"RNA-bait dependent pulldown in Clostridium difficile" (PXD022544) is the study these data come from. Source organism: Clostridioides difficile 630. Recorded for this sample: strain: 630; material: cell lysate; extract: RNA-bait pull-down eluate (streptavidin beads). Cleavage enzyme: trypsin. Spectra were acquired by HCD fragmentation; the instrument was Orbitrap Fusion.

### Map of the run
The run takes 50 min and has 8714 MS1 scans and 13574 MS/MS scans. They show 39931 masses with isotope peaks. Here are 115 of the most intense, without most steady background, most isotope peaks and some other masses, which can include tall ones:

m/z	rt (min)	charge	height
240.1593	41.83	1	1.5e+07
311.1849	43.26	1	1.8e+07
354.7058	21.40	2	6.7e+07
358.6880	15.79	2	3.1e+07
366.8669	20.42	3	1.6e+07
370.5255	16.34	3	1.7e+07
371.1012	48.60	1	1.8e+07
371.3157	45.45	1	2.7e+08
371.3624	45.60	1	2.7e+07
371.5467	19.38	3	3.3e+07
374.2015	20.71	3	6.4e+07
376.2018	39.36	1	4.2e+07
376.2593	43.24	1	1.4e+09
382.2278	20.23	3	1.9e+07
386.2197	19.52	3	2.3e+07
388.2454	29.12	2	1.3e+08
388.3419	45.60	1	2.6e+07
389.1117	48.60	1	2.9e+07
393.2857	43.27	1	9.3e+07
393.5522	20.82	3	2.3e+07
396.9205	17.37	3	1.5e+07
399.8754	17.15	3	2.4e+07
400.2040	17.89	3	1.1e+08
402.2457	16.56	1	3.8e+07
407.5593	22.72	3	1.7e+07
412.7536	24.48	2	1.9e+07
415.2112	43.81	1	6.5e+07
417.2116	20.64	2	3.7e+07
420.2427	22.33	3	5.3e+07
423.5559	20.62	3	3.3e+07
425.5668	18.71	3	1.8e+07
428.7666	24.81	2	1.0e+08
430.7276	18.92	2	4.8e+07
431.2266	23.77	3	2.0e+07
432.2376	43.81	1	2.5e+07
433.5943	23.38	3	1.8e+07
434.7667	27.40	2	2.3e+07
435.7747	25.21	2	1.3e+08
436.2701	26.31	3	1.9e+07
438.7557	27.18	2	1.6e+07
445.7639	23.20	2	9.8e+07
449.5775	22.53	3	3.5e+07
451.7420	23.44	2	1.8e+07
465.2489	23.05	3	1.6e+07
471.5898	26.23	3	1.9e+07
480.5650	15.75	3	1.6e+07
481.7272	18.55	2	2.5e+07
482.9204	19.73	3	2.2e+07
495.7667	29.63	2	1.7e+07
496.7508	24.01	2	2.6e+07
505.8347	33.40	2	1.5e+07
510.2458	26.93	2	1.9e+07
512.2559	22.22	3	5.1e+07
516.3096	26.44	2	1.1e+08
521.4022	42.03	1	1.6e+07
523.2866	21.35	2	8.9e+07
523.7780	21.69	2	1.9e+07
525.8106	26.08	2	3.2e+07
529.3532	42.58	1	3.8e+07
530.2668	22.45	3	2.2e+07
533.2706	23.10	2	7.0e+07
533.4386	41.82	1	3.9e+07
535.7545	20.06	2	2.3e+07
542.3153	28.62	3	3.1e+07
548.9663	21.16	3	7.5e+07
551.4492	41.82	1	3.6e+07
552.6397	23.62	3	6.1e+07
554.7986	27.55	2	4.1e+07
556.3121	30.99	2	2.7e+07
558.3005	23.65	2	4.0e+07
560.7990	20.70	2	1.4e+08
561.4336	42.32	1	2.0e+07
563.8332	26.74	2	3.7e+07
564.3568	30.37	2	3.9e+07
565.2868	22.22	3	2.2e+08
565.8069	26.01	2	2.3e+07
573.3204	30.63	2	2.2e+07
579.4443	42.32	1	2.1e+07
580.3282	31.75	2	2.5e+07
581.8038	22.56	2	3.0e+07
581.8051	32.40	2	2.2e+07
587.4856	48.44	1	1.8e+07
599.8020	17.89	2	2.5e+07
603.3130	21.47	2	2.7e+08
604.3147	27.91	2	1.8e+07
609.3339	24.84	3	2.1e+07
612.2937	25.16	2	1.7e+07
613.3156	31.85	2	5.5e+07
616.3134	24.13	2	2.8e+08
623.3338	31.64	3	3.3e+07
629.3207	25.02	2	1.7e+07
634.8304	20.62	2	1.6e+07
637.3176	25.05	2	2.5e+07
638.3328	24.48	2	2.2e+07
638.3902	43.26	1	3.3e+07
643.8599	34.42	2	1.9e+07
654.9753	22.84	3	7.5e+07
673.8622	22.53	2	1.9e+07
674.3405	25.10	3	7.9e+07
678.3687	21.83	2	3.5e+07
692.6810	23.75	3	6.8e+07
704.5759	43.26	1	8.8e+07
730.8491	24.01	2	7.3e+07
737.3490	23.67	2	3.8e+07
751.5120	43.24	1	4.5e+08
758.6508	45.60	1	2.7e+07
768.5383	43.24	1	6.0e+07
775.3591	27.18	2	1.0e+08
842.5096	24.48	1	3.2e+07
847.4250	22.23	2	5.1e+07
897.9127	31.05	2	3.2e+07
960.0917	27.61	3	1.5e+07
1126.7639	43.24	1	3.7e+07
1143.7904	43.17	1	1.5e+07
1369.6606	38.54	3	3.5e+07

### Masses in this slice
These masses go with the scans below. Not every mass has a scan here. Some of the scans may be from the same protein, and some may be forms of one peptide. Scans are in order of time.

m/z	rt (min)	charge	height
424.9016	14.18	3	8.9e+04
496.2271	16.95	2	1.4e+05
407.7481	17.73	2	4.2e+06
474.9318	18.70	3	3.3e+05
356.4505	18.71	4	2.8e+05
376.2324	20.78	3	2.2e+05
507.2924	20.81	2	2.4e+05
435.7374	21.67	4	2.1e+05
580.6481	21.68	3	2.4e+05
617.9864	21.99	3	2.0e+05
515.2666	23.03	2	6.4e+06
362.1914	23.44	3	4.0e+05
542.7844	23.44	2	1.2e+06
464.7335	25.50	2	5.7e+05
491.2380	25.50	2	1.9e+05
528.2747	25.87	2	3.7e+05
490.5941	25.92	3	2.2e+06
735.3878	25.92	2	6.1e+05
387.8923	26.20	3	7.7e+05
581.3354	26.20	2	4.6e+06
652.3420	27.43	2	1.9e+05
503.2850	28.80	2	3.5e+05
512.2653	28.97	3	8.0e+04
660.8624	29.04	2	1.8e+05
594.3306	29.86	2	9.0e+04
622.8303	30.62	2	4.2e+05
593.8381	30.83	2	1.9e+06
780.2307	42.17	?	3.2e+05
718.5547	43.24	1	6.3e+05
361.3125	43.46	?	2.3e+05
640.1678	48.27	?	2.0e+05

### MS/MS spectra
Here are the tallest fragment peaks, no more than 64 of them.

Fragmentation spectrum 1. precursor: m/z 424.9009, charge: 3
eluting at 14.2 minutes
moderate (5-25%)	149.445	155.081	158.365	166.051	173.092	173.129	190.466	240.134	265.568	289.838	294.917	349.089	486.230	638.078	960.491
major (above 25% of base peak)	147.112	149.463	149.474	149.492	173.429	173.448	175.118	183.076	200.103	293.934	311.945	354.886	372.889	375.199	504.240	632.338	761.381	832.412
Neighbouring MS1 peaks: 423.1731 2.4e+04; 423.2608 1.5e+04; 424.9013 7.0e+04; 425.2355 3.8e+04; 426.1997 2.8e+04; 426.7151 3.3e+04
Likeliest peptide: AQIKAEKEAER (0.99)
From: 30S ribosomal protein S1 (rpsA, Q18AI4)
Peaks accounted for:
175.118 y1
183.076 b2-17
200.103 b2
375.199 y3
486.230 y4-18
504.240 y4
632.338 y5
761.381 y6
832.412 y7

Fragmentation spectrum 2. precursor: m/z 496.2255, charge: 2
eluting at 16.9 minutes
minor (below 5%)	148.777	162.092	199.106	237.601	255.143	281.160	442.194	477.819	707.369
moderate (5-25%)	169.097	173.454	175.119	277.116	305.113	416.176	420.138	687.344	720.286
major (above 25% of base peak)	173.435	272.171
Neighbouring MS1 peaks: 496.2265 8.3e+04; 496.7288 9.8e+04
Likeliest peptide: [+26.0157]-YDDGKDPR (0.90)
From: Putative pyruvate, phosphate dikinase regulatory protein (CD630_24110, Q181Z6)
Peaks accounted for:
162.092 a1
175.119 y1
255.143 y2-17
272.171 y2
277.116 a2
305.113 b2
416.176 int(DDGK)
420.138 b3
687.344 y6
720.286 b6

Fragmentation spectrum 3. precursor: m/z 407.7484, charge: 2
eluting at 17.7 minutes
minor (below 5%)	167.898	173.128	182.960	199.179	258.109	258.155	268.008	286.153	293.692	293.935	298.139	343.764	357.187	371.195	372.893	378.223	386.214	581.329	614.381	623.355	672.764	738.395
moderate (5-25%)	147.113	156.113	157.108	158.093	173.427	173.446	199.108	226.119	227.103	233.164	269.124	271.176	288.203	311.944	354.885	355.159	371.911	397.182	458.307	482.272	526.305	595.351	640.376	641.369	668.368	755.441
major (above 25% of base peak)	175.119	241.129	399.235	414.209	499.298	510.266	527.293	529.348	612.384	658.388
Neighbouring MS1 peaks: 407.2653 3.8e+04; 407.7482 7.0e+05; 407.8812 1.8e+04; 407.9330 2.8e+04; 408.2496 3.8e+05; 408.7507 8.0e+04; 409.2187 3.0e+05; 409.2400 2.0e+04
Likeliest peptide: REAGIIR (0.99)
From: Putative pyruvate, phosphate dikinase regulatory protein (CD630_24110, Q181Z6)
Peaks accounted for:
157.108 y1-18
158.093 y1-17
175.119 y1
258.109 int(EAG)
258.155 a2
269.124 b2-17
271.176 y2-17
286.153 b2
288.203 y2
357.187 b3
371.195 int(EAGI)
386.214 a4
397.182 b4-17
399.235 parent-17^2+
414.209 b4
458.307 y4
499.298 a5
510.266 b5-17
527.293 b5
529.348 y5
612.384 a6
623.355 b6-17
640.376 b6
658.388 y6

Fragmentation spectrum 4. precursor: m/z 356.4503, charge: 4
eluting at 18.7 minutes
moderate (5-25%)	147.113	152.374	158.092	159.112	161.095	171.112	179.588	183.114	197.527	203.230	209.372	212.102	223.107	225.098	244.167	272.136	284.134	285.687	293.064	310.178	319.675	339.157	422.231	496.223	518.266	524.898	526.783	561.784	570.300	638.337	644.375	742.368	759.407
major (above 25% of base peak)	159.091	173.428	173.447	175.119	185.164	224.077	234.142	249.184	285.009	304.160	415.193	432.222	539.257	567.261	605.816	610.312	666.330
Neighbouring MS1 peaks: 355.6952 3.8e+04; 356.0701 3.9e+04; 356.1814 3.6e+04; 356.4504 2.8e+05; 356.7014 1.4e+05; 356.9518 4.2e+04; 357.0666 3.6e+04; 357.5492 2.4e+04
Likeliest peptide: LVASHRDVLQER (0.99)
From: 30S ribosomal protein S1 (rpsA, Q18AI4)
Peaks accounted for:
158.092 y1-17
175.119 y1
185.164 a2
304.160 y2
415.193 y3-17
432.222 y3
496.223 int(SHRD)
518.266 y8-17^2+
526.783 y8^2+
561.784 y9-17^2+
570.300 y9^2+
605.816 y10^2+
644.375 y5
742.368 y6-17
759.407 y6

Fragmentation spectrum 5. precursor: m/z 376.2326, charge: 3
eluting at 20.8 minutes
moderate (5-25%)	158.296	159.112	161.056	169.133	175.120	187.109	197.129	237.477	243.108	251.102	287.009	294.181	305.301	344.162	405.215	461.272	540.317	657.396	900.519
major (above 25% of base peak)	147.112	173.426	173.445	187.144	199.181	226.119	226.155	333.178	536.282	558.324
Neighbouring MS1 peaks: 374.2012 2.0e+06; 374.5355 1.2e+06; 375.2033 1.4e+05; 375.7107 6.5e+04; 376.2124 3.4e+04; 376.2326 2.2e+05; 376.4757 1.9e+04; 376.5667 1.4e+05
Likeliest peptide: IIGSVVPKGEK (0.99)
From: Selenide, water dikinase (selD, Q182I1)
Peaks accounted for:
147.112 y1
199.181 a2
333.178 y3
461.272 y4
540.317 y5-18
558.324 y5
657.396 y6
900.519 y9

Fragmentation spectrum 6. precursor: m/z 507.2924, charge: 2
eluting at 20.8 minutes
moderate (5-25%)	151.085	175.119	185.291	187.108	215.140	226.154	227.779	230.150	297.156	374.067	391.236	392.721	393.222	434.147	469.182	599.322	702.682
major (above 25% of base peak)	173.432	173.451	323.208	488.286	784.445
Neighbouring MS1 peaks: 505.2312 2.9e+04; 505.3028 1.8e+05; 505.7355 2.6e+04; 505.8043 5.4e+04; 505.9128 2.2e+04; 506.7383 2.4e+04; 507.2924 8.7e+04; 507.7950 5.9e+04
Likeliest peptide: KTPAQPPKF (0.70)
From: NH(3)-dependent NAD(+) synthetase (nadE, Q189Z0), if the peptide is right
Peaks accounted for:
226.154 int(PK)
230.150 b2
297.156 int(PAQ)
323.208 int(PPK)
391.236 y3
392.721 y7^2+
488.286 y4
599.322 y5-17

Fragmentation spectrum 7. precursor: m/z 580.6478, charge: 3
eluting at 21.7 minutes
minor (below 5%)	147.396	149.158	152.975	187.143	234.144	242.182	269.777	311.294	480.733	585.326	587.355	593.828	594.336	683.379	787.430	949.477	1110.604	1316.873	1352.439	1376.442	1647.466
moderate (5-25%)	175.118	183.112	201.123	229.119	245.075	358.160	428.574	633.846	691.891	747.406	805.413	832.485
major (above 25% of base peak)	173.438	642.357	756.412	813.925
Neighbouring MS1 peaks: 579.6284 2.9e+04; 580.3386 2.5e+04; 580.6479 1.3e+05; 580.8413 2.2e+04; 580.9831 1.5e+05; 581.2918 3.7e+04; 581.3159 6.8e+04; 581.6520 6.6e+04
Likeliest peptide: LDEVPKRDQEIIER (0.99)
From: NH(3)-dependent NAD(+) synthetase (nadE, Q189Z0)
Peaks accounted for:
175.118 y1
201.123 a2
229.119 b2
245.075 int(DE)
358.160 b3
593.828 y9^2+
633.846 y10-17^2+
642.357 y10^2+
683.379 y11-17^2+
691.891 y11^2+
747.406 y12-18^2+
756.412 y12^2+
787.430 y6
805.413 y13-17^2+
813.925 y13^2+

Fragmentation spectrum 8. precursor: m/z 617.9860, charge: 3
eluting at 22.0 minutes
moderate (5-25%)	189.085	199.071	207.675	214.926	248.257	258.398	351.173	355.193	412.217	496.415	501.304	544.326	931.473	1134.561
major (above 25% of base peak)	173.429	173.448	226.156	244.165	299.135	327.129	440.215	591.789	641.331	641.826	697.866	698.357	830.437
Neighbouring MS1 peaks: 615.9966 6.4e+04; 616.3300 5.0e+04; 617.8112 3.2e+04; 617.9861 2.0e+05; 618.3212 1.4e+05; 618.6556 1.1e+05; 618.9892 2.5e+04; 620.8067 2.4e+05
Likeliest peptide: ESGALLVGGHTVDDKEPK (0.90)
From: Selenide, water dikinase (selD, Q182I1)
Peaks accounted for:
189.085 a2
199.071 b2-18
226.156 y2-18
244.165 y2
327.129 b4-18
355.193 y3-18
440.215 b5-18
501.304 y4
591.789 y11^2+
641.331 y12^2+
641.826 y12^2+ isotope
697.866 y13^2+
830.437 y7
931.473 y8

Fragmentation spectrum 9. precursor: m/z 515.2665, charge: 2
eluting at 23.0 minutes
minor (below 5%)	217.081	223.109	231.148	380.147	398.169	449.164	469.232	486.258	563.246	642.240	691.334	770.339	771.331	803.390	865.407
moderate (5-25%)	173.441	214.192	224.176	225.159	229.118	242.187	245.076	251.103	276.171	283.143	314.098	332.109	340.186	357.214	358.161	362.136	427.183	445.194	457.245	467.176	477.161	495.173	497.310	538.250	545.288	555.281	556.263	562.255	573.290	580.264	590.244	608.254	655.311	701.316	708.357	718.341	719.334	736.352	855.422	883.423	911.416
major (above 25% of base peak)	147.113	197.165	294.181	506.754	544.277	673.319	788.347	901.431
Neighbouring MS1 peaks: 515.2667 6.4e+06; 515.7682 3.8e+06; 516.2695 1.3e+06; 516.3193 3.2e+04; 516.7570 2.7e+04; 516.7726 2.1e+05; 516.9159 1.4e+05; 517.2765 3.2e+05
Likeliest peptide: KLDESYFK (0.99)
From: Putative pyruvate, phosphate dikinase regulatory protein (CD630_24110, Q181Z6)
Peaks accounted for:
147.113 y1
214.192 a2
217.081 int(ES)
223.109 int(SY-28)
224.176 b2-18
225.159 b2-17
229.118 int(LD)
242.187 b2
245.076 int(DE)
251.103 int(SY)
276.171 y2-18
294.181 y2
314.098 int(DES-18)
332.109 int(DES)
340.186 b3-17
357.214 b3
358.161 int(LDE)
362.136 int(ESY-18)
380.147 int(ESY)
398.169 int(SYF)
445.194 int(LDES)
457.245 y3
469.232 b4-17
486.258 b4
495.173 int(DESY)
506.754 parent-17^2+
544.277 y4
555.281 b5-18
556.263 b5-17
573.290 b5
655.311 y5-18
673.319 y5
708.357 a6
718.341 b6-18
736.352 b6
770.339 y6-18
788.347 y6
855.422 a7
865.407 b7-18
883.423 b7
901.431 y7

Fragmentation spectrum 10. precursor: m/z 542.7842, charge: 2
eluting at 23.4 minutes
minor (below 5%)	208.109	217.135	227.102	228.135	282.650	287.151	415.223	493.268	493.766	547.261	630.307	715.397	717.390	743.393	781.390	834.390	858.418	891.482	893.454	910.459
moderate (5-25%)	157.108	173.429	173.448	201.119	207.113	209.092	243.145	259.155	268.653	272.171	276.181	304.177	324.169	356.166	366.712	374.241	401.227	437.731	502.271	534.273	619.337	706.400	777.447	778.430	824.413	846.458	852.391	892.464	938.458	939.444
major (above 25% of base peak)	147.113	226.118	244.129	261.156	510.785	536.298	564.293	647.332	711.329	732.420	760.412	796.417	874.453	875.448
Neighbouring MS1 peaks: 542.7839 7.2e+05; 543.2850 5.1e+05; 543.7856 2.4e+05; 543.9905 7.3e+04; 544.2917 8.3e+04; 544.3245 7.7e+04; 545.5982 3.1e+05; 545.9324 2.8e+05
Likeliest peptide: RFPYM[+15.9949]INK (0.99)
From: Putative pyruvate, phosphate dikinase regulatory protein (CD630_24110, Q181Z6)
Peaks accounted for:
147.113 y1
243.145 y2-18
244.129 y2-17
261.156 y2
276.181 a2
282.650 b4^2+
287.151 b2-17
304.177 b2
356.166 b5^2+
374.241 y3
401.227 b3
510.785 parent-64^2+
534.273 parent-17^2+
536.298 a4
547.261 b4-17
564.293 b4
647.332 b5-64
711.329 b5
717.390 y6-64
760.412 b6-64
781.390 y6
796.417 a6
824.413 b6
874.453 b7-64
910.459 a7
938.458 b7

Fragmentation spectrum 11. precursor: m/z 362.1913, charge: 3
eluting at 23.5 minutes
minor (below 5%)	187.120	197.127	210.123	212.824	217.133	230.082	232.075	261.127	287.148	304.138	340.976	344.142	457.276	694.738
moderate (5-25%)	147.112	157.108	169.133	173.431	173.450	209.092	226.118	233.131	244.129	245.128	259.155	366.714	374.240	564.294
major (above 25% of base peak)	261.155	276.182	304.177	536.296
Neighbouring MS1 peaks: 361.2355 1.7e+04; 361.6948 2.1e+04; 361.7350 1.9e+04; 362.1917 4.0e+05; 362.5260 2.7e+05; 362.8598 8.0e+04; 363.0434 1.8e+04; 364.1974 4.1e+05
The same neutral mass as scan 10, in a different charge state and at about the same time. Shared peaks include that scan's b2, b4, y1, y2 and y3.
Likeliest peptide: RFPYM[+15.9949]INK (0.99)
From: Putative pyruvate, phosphate dikinase regulatory protein (CD630_24110, Q181Z6)
Peaks accounted for:
147.112 y1
217.133 int(FP-28)
233.131 int(M[+15.9949]I-28)
244.129 y2-17
245.128 int(FP)
261.127 int(M[+15.9949]I)
261.155 y2
276.182 a2
287.148 b2-17
304.177 b2
374.240 y3
457.276 y4-64
536.296 a4
564.294 b4

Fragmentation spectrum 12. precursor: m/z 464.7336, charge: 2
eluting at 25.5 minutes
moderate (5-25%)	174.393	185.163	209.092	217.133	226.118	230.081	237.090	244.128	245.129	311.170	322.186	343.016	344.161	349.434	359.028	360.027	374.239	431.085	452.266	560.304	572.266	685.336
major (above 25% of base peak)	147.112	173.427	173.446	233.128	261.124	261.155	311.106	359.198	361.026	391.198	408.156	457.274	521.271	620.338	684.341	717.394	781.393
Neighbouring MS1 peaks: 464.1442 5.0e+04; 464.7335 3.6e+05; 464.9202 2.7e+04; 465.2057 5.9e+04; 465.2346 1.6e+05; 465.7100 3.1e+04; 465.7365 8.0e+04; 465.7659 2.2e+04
Against scan 11, the neutral mass is about 156.10 Da lighter. Recurring here: that scan's y1, y2 and y3.
Likeliest peptide: FPYM[+15.9949]INK (0.99)
From: Putative pyruvate, phosphate dikinase regulatory protein (CD630_24110, Q181Z6)
Peaks accounted for:
147.112 y1
217.133 a2
244.128 y2-17
245.129 b2
261.155 y2
359.198 y6-64^2+
374.239 y3
391.198 y6^2+
408.156 int(PYM[+15.9949])
457.274 y4-64
521.271 y4
620.338 y5-64
684.341 y5
717.394 y6-64
781.393 y6

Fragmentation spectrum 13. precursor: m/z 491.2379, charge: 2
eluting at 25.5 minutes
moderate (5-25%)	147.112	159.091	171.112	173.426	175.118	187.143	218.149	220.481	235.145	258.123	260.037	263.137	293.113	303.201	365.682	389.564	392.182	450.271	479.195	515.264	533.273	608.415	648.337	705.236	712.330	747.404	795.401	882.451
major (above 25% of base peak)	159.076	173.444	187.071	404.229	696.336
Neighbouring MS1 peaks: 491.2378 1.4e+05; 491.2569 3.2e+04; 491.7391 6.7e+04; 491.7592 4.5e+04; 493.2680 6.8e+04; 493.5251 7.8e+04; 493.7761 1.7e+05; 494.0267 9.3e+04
Likeliest peptide: GEVYEWAK (0.99)
From: NH(3)-dependent NAD(+) synthetase (nadE, Q189Z0)
Peaks accounted for:
147.112 y1
159.076 a2
159.091 imm W
187.071 b2
218.149 y2
235.145 int(VY-28)
258.123 int(WA)
263.137 int(VY)
293.113 int(YE)
392.182 int(EVY)
404.229 y3
479.195 int(YEW)
515.264 y4-18
533.273 y4
696.336 y5
795.401 y6

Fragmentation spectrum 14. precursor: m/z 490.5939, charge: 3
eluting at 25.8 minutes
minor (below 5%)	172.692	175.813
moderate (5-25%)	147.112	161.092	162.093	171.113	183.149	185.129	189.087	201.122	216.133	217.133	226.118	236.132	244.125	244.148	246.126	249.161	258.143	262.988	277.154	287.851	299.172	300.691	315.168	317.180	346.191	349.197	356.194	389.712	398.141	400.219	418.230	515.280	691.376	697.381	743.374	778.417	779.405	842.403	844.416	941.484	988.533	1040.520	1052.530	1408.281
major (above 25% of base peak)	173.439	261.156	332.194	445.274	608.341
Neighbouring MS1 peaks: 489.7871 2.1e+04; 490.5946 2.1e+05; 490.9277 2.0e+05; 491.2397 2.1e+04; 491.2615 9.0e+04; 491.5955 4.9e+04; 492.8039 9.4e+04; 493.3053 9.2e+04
Likeliest peptide: TSKTPLSM[+15.9949]YLANK (0.99)
From: Putative pyruvate, phosphate dikinase regulatory protein (CD630_24110, Q181Z6)
Peaks accounted for:
147.112 y1
161.092 a2
185.129 int(LA)
189.087 b2
201.122 int(LS)
216.133 int(SK)
244.125 y2-17
249.161 int(YL-28)
258.143 b5^2+
261.156 y2
277.154 int(YL)
299.172 b3-18
315.168 y3-17
317.180 b3
332.194 y3
349.197 b7-18^2+
400.219 b4-18
418.230 b4
445.274 y4
515.280 b5
608.341 y5
691.376 y6-64
697.381 b7-18
842.403 y7
844.416 b8-18
1052.530 y9

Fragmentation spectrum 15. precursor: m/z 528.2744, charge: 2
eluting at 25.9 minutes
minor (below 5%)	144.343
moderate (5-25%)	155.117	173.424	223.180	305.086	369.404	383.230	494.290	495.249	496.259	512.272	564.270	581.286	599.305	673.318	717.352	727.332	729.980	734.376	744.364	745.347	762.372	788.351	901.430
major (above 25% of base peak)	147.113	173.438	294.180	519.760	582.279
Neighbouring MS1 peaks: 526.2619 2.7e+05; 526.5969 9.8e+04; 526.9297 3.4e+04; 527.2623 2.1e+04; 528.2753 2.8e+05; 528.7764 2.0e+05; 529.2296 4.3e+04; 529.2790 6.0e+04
Relative to scan 9, the neutral mass is about 26.02 Da heavier. Shared peaks include scan 9's y1, y2, y5, y6 and y7. Moved by the same mass: that scan's b3 to 383.230, b4 to 512.272, b5 to 599.305, b6 to 762.372.
Likeliest peptide: [+26.0157]-KLDESYFK (0.90)
From: Putative pyruvate, phosphate dikinase regulatory protein (CD630_24110, Q181Z6)
Peaks accounted for:
147.113 y1
155.117 b1
294.180 y2
383.230 b3
495.249 b4-17
512.272 b4
519.760 parent-17^2+
581.286 b5-18
582.279 b5-17
599.305 b5
673.318 y5
734.376 a6
744.364 b6-18
745.347 b6-17
762.372 b6
788.351 y6
901.430 y7

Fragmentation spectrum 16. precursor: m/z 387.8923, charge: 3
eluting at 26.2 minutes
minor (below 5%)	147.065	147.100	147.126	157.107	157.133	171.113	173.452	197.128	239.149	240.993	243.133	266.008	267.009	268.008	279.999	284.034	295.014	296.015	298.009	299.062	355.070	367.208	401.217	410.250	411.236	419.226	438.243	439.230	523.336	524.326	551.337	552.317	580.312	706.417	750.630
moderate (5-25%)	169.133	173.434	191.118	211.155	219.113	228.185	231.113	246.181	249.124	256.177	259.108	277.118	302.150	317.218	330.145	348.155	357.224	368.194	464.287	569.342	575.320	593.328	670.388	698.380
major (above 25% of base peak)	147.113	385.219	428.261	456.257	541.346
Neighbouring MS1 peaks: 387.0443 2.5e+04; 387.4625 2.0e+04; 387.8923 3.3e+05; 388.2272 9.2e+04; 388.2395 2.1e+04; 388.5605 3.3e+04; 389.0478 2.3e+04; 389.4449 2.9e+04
Likeliest peptide: RVEAIEFAVK (0.99)
From: Putative pyruvate, phosphate dikinase regulatory protein (CD630_24110, Q181Z6)
Peaks accounted for:
147.113 y1
171.113 int(AV)
191.118 int(FA-28)
219.113 int(FA)
228.185 a2
239.149 b2-17
243.133 int(IE)
246.181 y2
249.124 int(EF-28)
256.177 b2
259.108 int(EF-18)
277.118 int(EF)
317.218 y3
330.145 int(EFA-18)
348.155 int(EFA)
357.224 a3
367.208 b3-18
368.194 b3-17
385.219 b3
428.261 a4
438.243 b4-18
439.230 b4-17
456.257 b4
464.287 y4
541.346 a5
552.317 b5-17
569.342 b5
575.320 y5-18
593.328 y5
670.388 a6
698.380 b6
706.417 y6

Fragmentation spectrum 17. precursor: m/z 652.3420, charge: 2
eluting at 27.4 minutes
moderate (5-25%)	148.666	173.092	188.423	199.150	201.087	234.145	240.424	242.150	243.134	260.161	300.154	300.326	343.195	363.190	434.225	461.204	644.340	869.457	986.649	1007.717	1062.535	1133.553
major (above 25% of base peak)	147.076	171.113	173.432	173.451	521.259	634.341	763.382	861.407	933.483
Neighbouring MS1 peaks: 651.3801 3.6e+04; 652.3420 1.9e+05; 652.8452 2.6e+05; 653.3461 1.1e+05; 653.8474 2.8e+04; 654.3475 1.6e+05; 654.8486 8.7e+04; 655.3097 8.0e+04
Likeliest peptide: GLAEGLEISAESK (0.99)
From: Zinc ribbon domain-containing protein (CD630_12470, Q18BA8)
Peaks accounted for:
171.113 b2
173.092 int(AE-28)
201.087 int(AE)
234.145 y2
242.150 b3
243.134 int(LE)
300.154 int(EGL)
363.190 y3
434.225 y4
521.259 y5
634.341 y6
763.382 y7
933.483 y9
1062.535 y10
1133.553 y11

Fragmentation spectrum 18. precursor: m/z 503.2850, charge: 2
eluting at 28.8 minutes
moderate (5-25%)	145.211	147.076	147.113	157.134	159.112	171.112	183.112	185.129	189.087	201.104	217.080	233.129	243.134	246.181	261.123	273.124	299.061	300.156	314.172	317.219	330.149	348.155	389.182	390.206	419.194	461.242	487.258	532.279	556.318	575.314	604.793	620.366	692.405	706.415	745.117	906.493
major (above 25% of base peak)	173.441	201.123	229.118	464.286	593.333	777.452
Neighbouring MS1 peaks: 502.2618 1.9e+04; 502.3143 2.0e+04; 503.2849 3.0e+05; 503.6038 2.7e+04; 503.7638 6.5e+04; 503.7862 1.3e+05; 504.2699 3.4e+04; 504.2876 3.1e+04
Against scan 16, the neutral mass is about 156.10 Da lighter. Shared peaks include scan 16's y1, y2, y3, y4, y5 and y6. Moved by the same mass: that scan's b3 to 229.118 (b2 here), b4 to 300.156 (b3 here).
Likeliest peptide: VEAIEFAVK (0.99)
From: Putative pyruvate, phosphate dikinase regulatory protein (CD630_24110, Q181Z6)
Peaks accounted for:
147.113 y1
157.134 int(AI-28)
171.112 int(AV)
185.129 int(AI)
201.123 a2
229.118 b2
243.134 int(IE)
246.181 y2
300.156 b3
314.172 int(EAI)
317.219 y3
348.155 int(EFA)
461.242 int(AIEF)
464.286 y4
575.314 y5-18
593.333 y5
706.415 y6
777.452 y7
906.493 y8

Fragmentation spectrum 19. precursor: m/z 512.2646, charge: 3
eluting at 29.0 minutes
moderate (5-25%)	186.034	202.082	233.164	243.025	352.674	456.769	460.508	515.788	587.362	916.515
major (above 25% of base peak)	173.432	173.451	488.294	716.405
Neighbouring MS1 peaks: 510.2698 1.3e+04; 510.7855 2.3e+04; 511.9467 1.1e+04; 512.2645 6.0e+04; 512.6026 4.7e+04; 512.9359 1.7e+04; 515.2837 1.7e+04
Likeliest peptide: EDLFNSLEVGQKR (0.90)
From: 30S ribosomal protein S1 (rpsA, Q18AI4)
Peaks accounted for:
488.294 y4
515.788 y9^2+
587.362 y5
716.405 y6
916.515 y8

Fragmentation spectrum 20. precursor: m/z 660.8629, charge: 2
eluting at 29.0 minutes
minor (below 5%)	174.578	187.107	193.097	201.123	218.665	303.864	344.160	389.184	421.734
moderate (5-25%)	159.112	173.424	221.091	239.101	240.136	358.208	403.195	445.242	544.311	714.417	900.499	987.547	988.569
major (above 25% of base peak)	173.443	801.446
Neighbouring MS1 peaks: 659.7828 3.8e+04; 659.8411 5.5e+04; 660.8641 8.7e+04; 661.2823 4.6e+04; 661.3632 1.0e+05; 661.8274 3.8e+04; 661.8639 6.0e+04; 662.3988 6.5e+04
Likeliest peptide: YGLSVSGIVSPNK (0.99)
From: Selenide, water dikinase (selD, Q182I1)
Peaks accounted for:
159.112 int(SV-28)
187.107 int(SV)
193.097 a2
201.123 int(LS)
221.091 b2
358.208 y3
403.195 b4-18
445.242 y4
544.311 y5
714.417 y7
801.446 y8
900.499 y9
987.547 y10

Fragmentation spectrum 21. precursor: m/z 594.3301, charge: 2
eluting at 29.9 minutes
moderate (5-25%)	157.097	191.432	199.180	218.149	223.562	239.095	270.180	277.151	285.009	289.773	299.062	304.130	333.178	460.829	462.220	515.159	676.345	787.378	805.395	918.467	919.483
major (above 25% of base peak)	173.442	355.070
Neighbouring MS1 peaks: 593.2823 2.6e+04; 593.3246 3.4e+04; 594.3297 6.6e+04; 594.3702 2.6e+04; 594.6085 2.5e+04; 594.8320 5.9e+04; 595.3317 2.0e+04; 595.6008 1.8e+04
Likeliest peptide: GVLLETLEN[+0.9840]AK (0.99)
From: Putative pyruvate, phosphate dikinase regulatory protein (CD630_24110, Q181Z6)
Peaks accounted for:
157.097 b2
218.149 y2
270.180 b3
333.178 y3
462.220 y4
676.345 y6
787.378 y7-18
805.395 y7
918.467 y8

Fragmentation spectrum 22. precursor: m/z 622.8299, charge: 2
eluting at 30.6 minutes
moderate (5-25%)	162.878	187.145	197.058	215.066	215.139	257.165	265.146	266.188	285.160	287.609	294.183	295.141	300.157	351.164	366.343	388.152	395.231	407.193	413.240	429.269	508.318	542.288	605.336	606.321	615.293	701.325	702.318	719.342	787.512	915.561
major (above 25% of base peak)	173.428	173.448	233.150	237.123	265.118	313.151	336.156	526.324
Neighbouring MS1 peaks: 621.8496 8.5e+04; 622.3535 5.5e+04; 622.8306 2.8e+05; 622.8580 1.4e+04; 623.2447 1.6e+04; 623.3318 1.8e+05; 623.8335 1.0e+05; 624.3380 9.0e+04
Likeliest peptide: TYAAPTNPPVTI (0.99)
From: Ferritin (ftnA, Q185Y2)
Peaks accounted for:
215.139 y2-18
233.150 y2
237.123 a2
265.118 b2
294.183 int(PPV)
295.141 int(PTN-18)
313.151 int(PTN)
336.156 b3
395.231 int(PPVT)
407.193 b4
429.269 y4
508.318 y5-18
526.324 y5
606.321 int(PTNPPV)
701.325 b7-18
702.318 b7-17
719.342 b7

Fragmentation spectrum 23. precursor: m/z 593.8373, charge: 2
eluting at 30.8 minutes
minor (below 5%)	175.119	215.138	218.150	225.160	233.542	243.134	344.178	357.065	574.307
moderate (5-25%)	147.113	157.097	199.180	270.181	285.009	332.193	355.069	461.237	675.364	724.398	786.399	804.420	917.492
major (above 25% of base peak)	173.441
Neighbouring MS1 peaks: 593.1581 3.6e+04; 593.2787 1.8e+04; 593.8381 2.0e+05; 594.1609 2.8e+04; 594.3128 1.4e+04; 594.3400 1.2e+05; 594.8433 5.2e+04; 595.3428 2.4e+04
Relative to scan 21, the neutral mass is about 0.99 Da lighter. The peaks in common include scan 21's b2, b3 and y2. Moved by the same mass: scan 21's y3 to 332.193, y4 to 461.237, y6 to 675.364, y8 to 917.492.
Likeliest peptide: GVLLETLENAK (0.99)
From: Putative pyruvate, phosphate dikinase regulatory protein (CD630_24110, Q181Z6)
Peaks accounted for:
147.113 y1
157.097 b2
215.138 int(TL)
218.150 y2
243.134 int(LE)
270.181 b3
332.193 y3
461.237 y4
675.364 y6
786.399 y7-18
917.492 y8

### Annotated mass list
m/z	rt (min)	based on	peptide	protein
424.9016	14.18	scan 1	AQIKAEKEAER	rpsA
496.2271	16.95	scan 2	[+26.0157]-YDDGKDPR	CD630_24110
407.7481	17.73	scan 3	REAGIIR	CD630_24110
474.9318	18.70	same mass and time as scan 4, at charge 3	LVASHRDVLQER	rpsA
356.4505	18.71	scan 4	LVASHRDVLQER	rpsA
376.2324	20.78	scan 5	IIGSVVPKGEK	selD
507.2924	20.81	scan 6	KTPAQPPKF (uncertain)	nadE, if the peptide is right
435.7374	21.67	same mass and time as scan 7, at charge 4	LDEVPKRDQEIIER	nadE
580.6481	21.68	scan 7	LDEVPKRDQEIIER	nadE
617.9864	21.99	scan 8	ESGALLVGGHTVDDKEPK	selD
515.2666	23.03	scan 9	KLDESYFK	CD630_24110
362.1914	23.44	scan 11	RFPYM[+15.9949]INK	CD630_24110
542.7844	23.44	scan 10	RFPYM[+15.9949]INK	CD630_24110
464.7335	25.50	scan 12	FPYM[+15.9949]INK	CD630_24110
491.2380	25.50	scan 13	GEVYEWAK	nadE
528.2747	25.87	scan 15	[+26.0157]-KLDESYFK	CD630_24110
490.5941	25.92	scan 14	TSKTPLSM[+15.9949]YLANK	CD630_24110
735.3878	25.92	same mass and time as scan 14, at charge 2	TSKTPLSM[+15.9949]YLANK	CD630_24110
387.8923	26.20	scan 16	RVEAIEFAVK	CD630_24110
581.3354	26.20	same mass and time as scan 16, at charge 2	RVEAIEFAVK	CD630_24110
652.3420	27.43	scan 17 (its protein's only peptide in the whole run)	GLAEGLEISAESK	Zinc ribbon domain-containing protein (Q18BA8) (rests on one peptide)
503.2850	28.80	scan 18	VEAIEFAVK	CD630_24110
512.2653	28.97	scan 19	EDLFNSLEVGQKR	rpsA
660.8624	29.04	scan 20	YGLSVSGIVSPNK	selD
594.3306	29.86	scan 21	GVLLETLEN[+0.9840]AK	CD630_24110
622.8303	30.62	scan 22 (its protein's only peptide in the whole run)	TYAAPTNPPVTI	ftnA (rests on one peptide)
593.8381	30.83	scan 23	GVLLETLENAK	CD630_24110
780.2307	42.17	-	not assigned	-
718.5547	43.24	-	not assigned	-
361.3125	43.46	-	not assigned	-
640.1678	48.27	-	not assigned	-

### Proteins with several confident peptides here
- Scans 1, 4 and 19: 3 peptides of 30S ribosomal protein S1 (rpsA, Q18AI4). These scans cover residues 175-186, 196-206 and 225-237 of its 424 residues.
- Scans 2, 3, 9, 10, 11, 12, 14, 15, 16, 18, 21 and 23: 9 peptides of Putative pyruvate, phosphate dikinase regulatory protein (CD630_24110, Q181Z6). These scans cover residues 40-58, 109-141 and 156-168 of its 280 residues.
- Scans 5, 8 and 20: 3 peptides of Selenide, water dikinase (selD, Q182I1). These scans cover residues 130-160 and 333-343 of its 348 residues.
- Scans 7 and 13: 2 peptides of NH(3)-dependent NAD(+) synthetase (nadE, Q189Z0). These scans cover residues 171-178 and 220-233 of its 251 residues. Scan 6 may belong here too.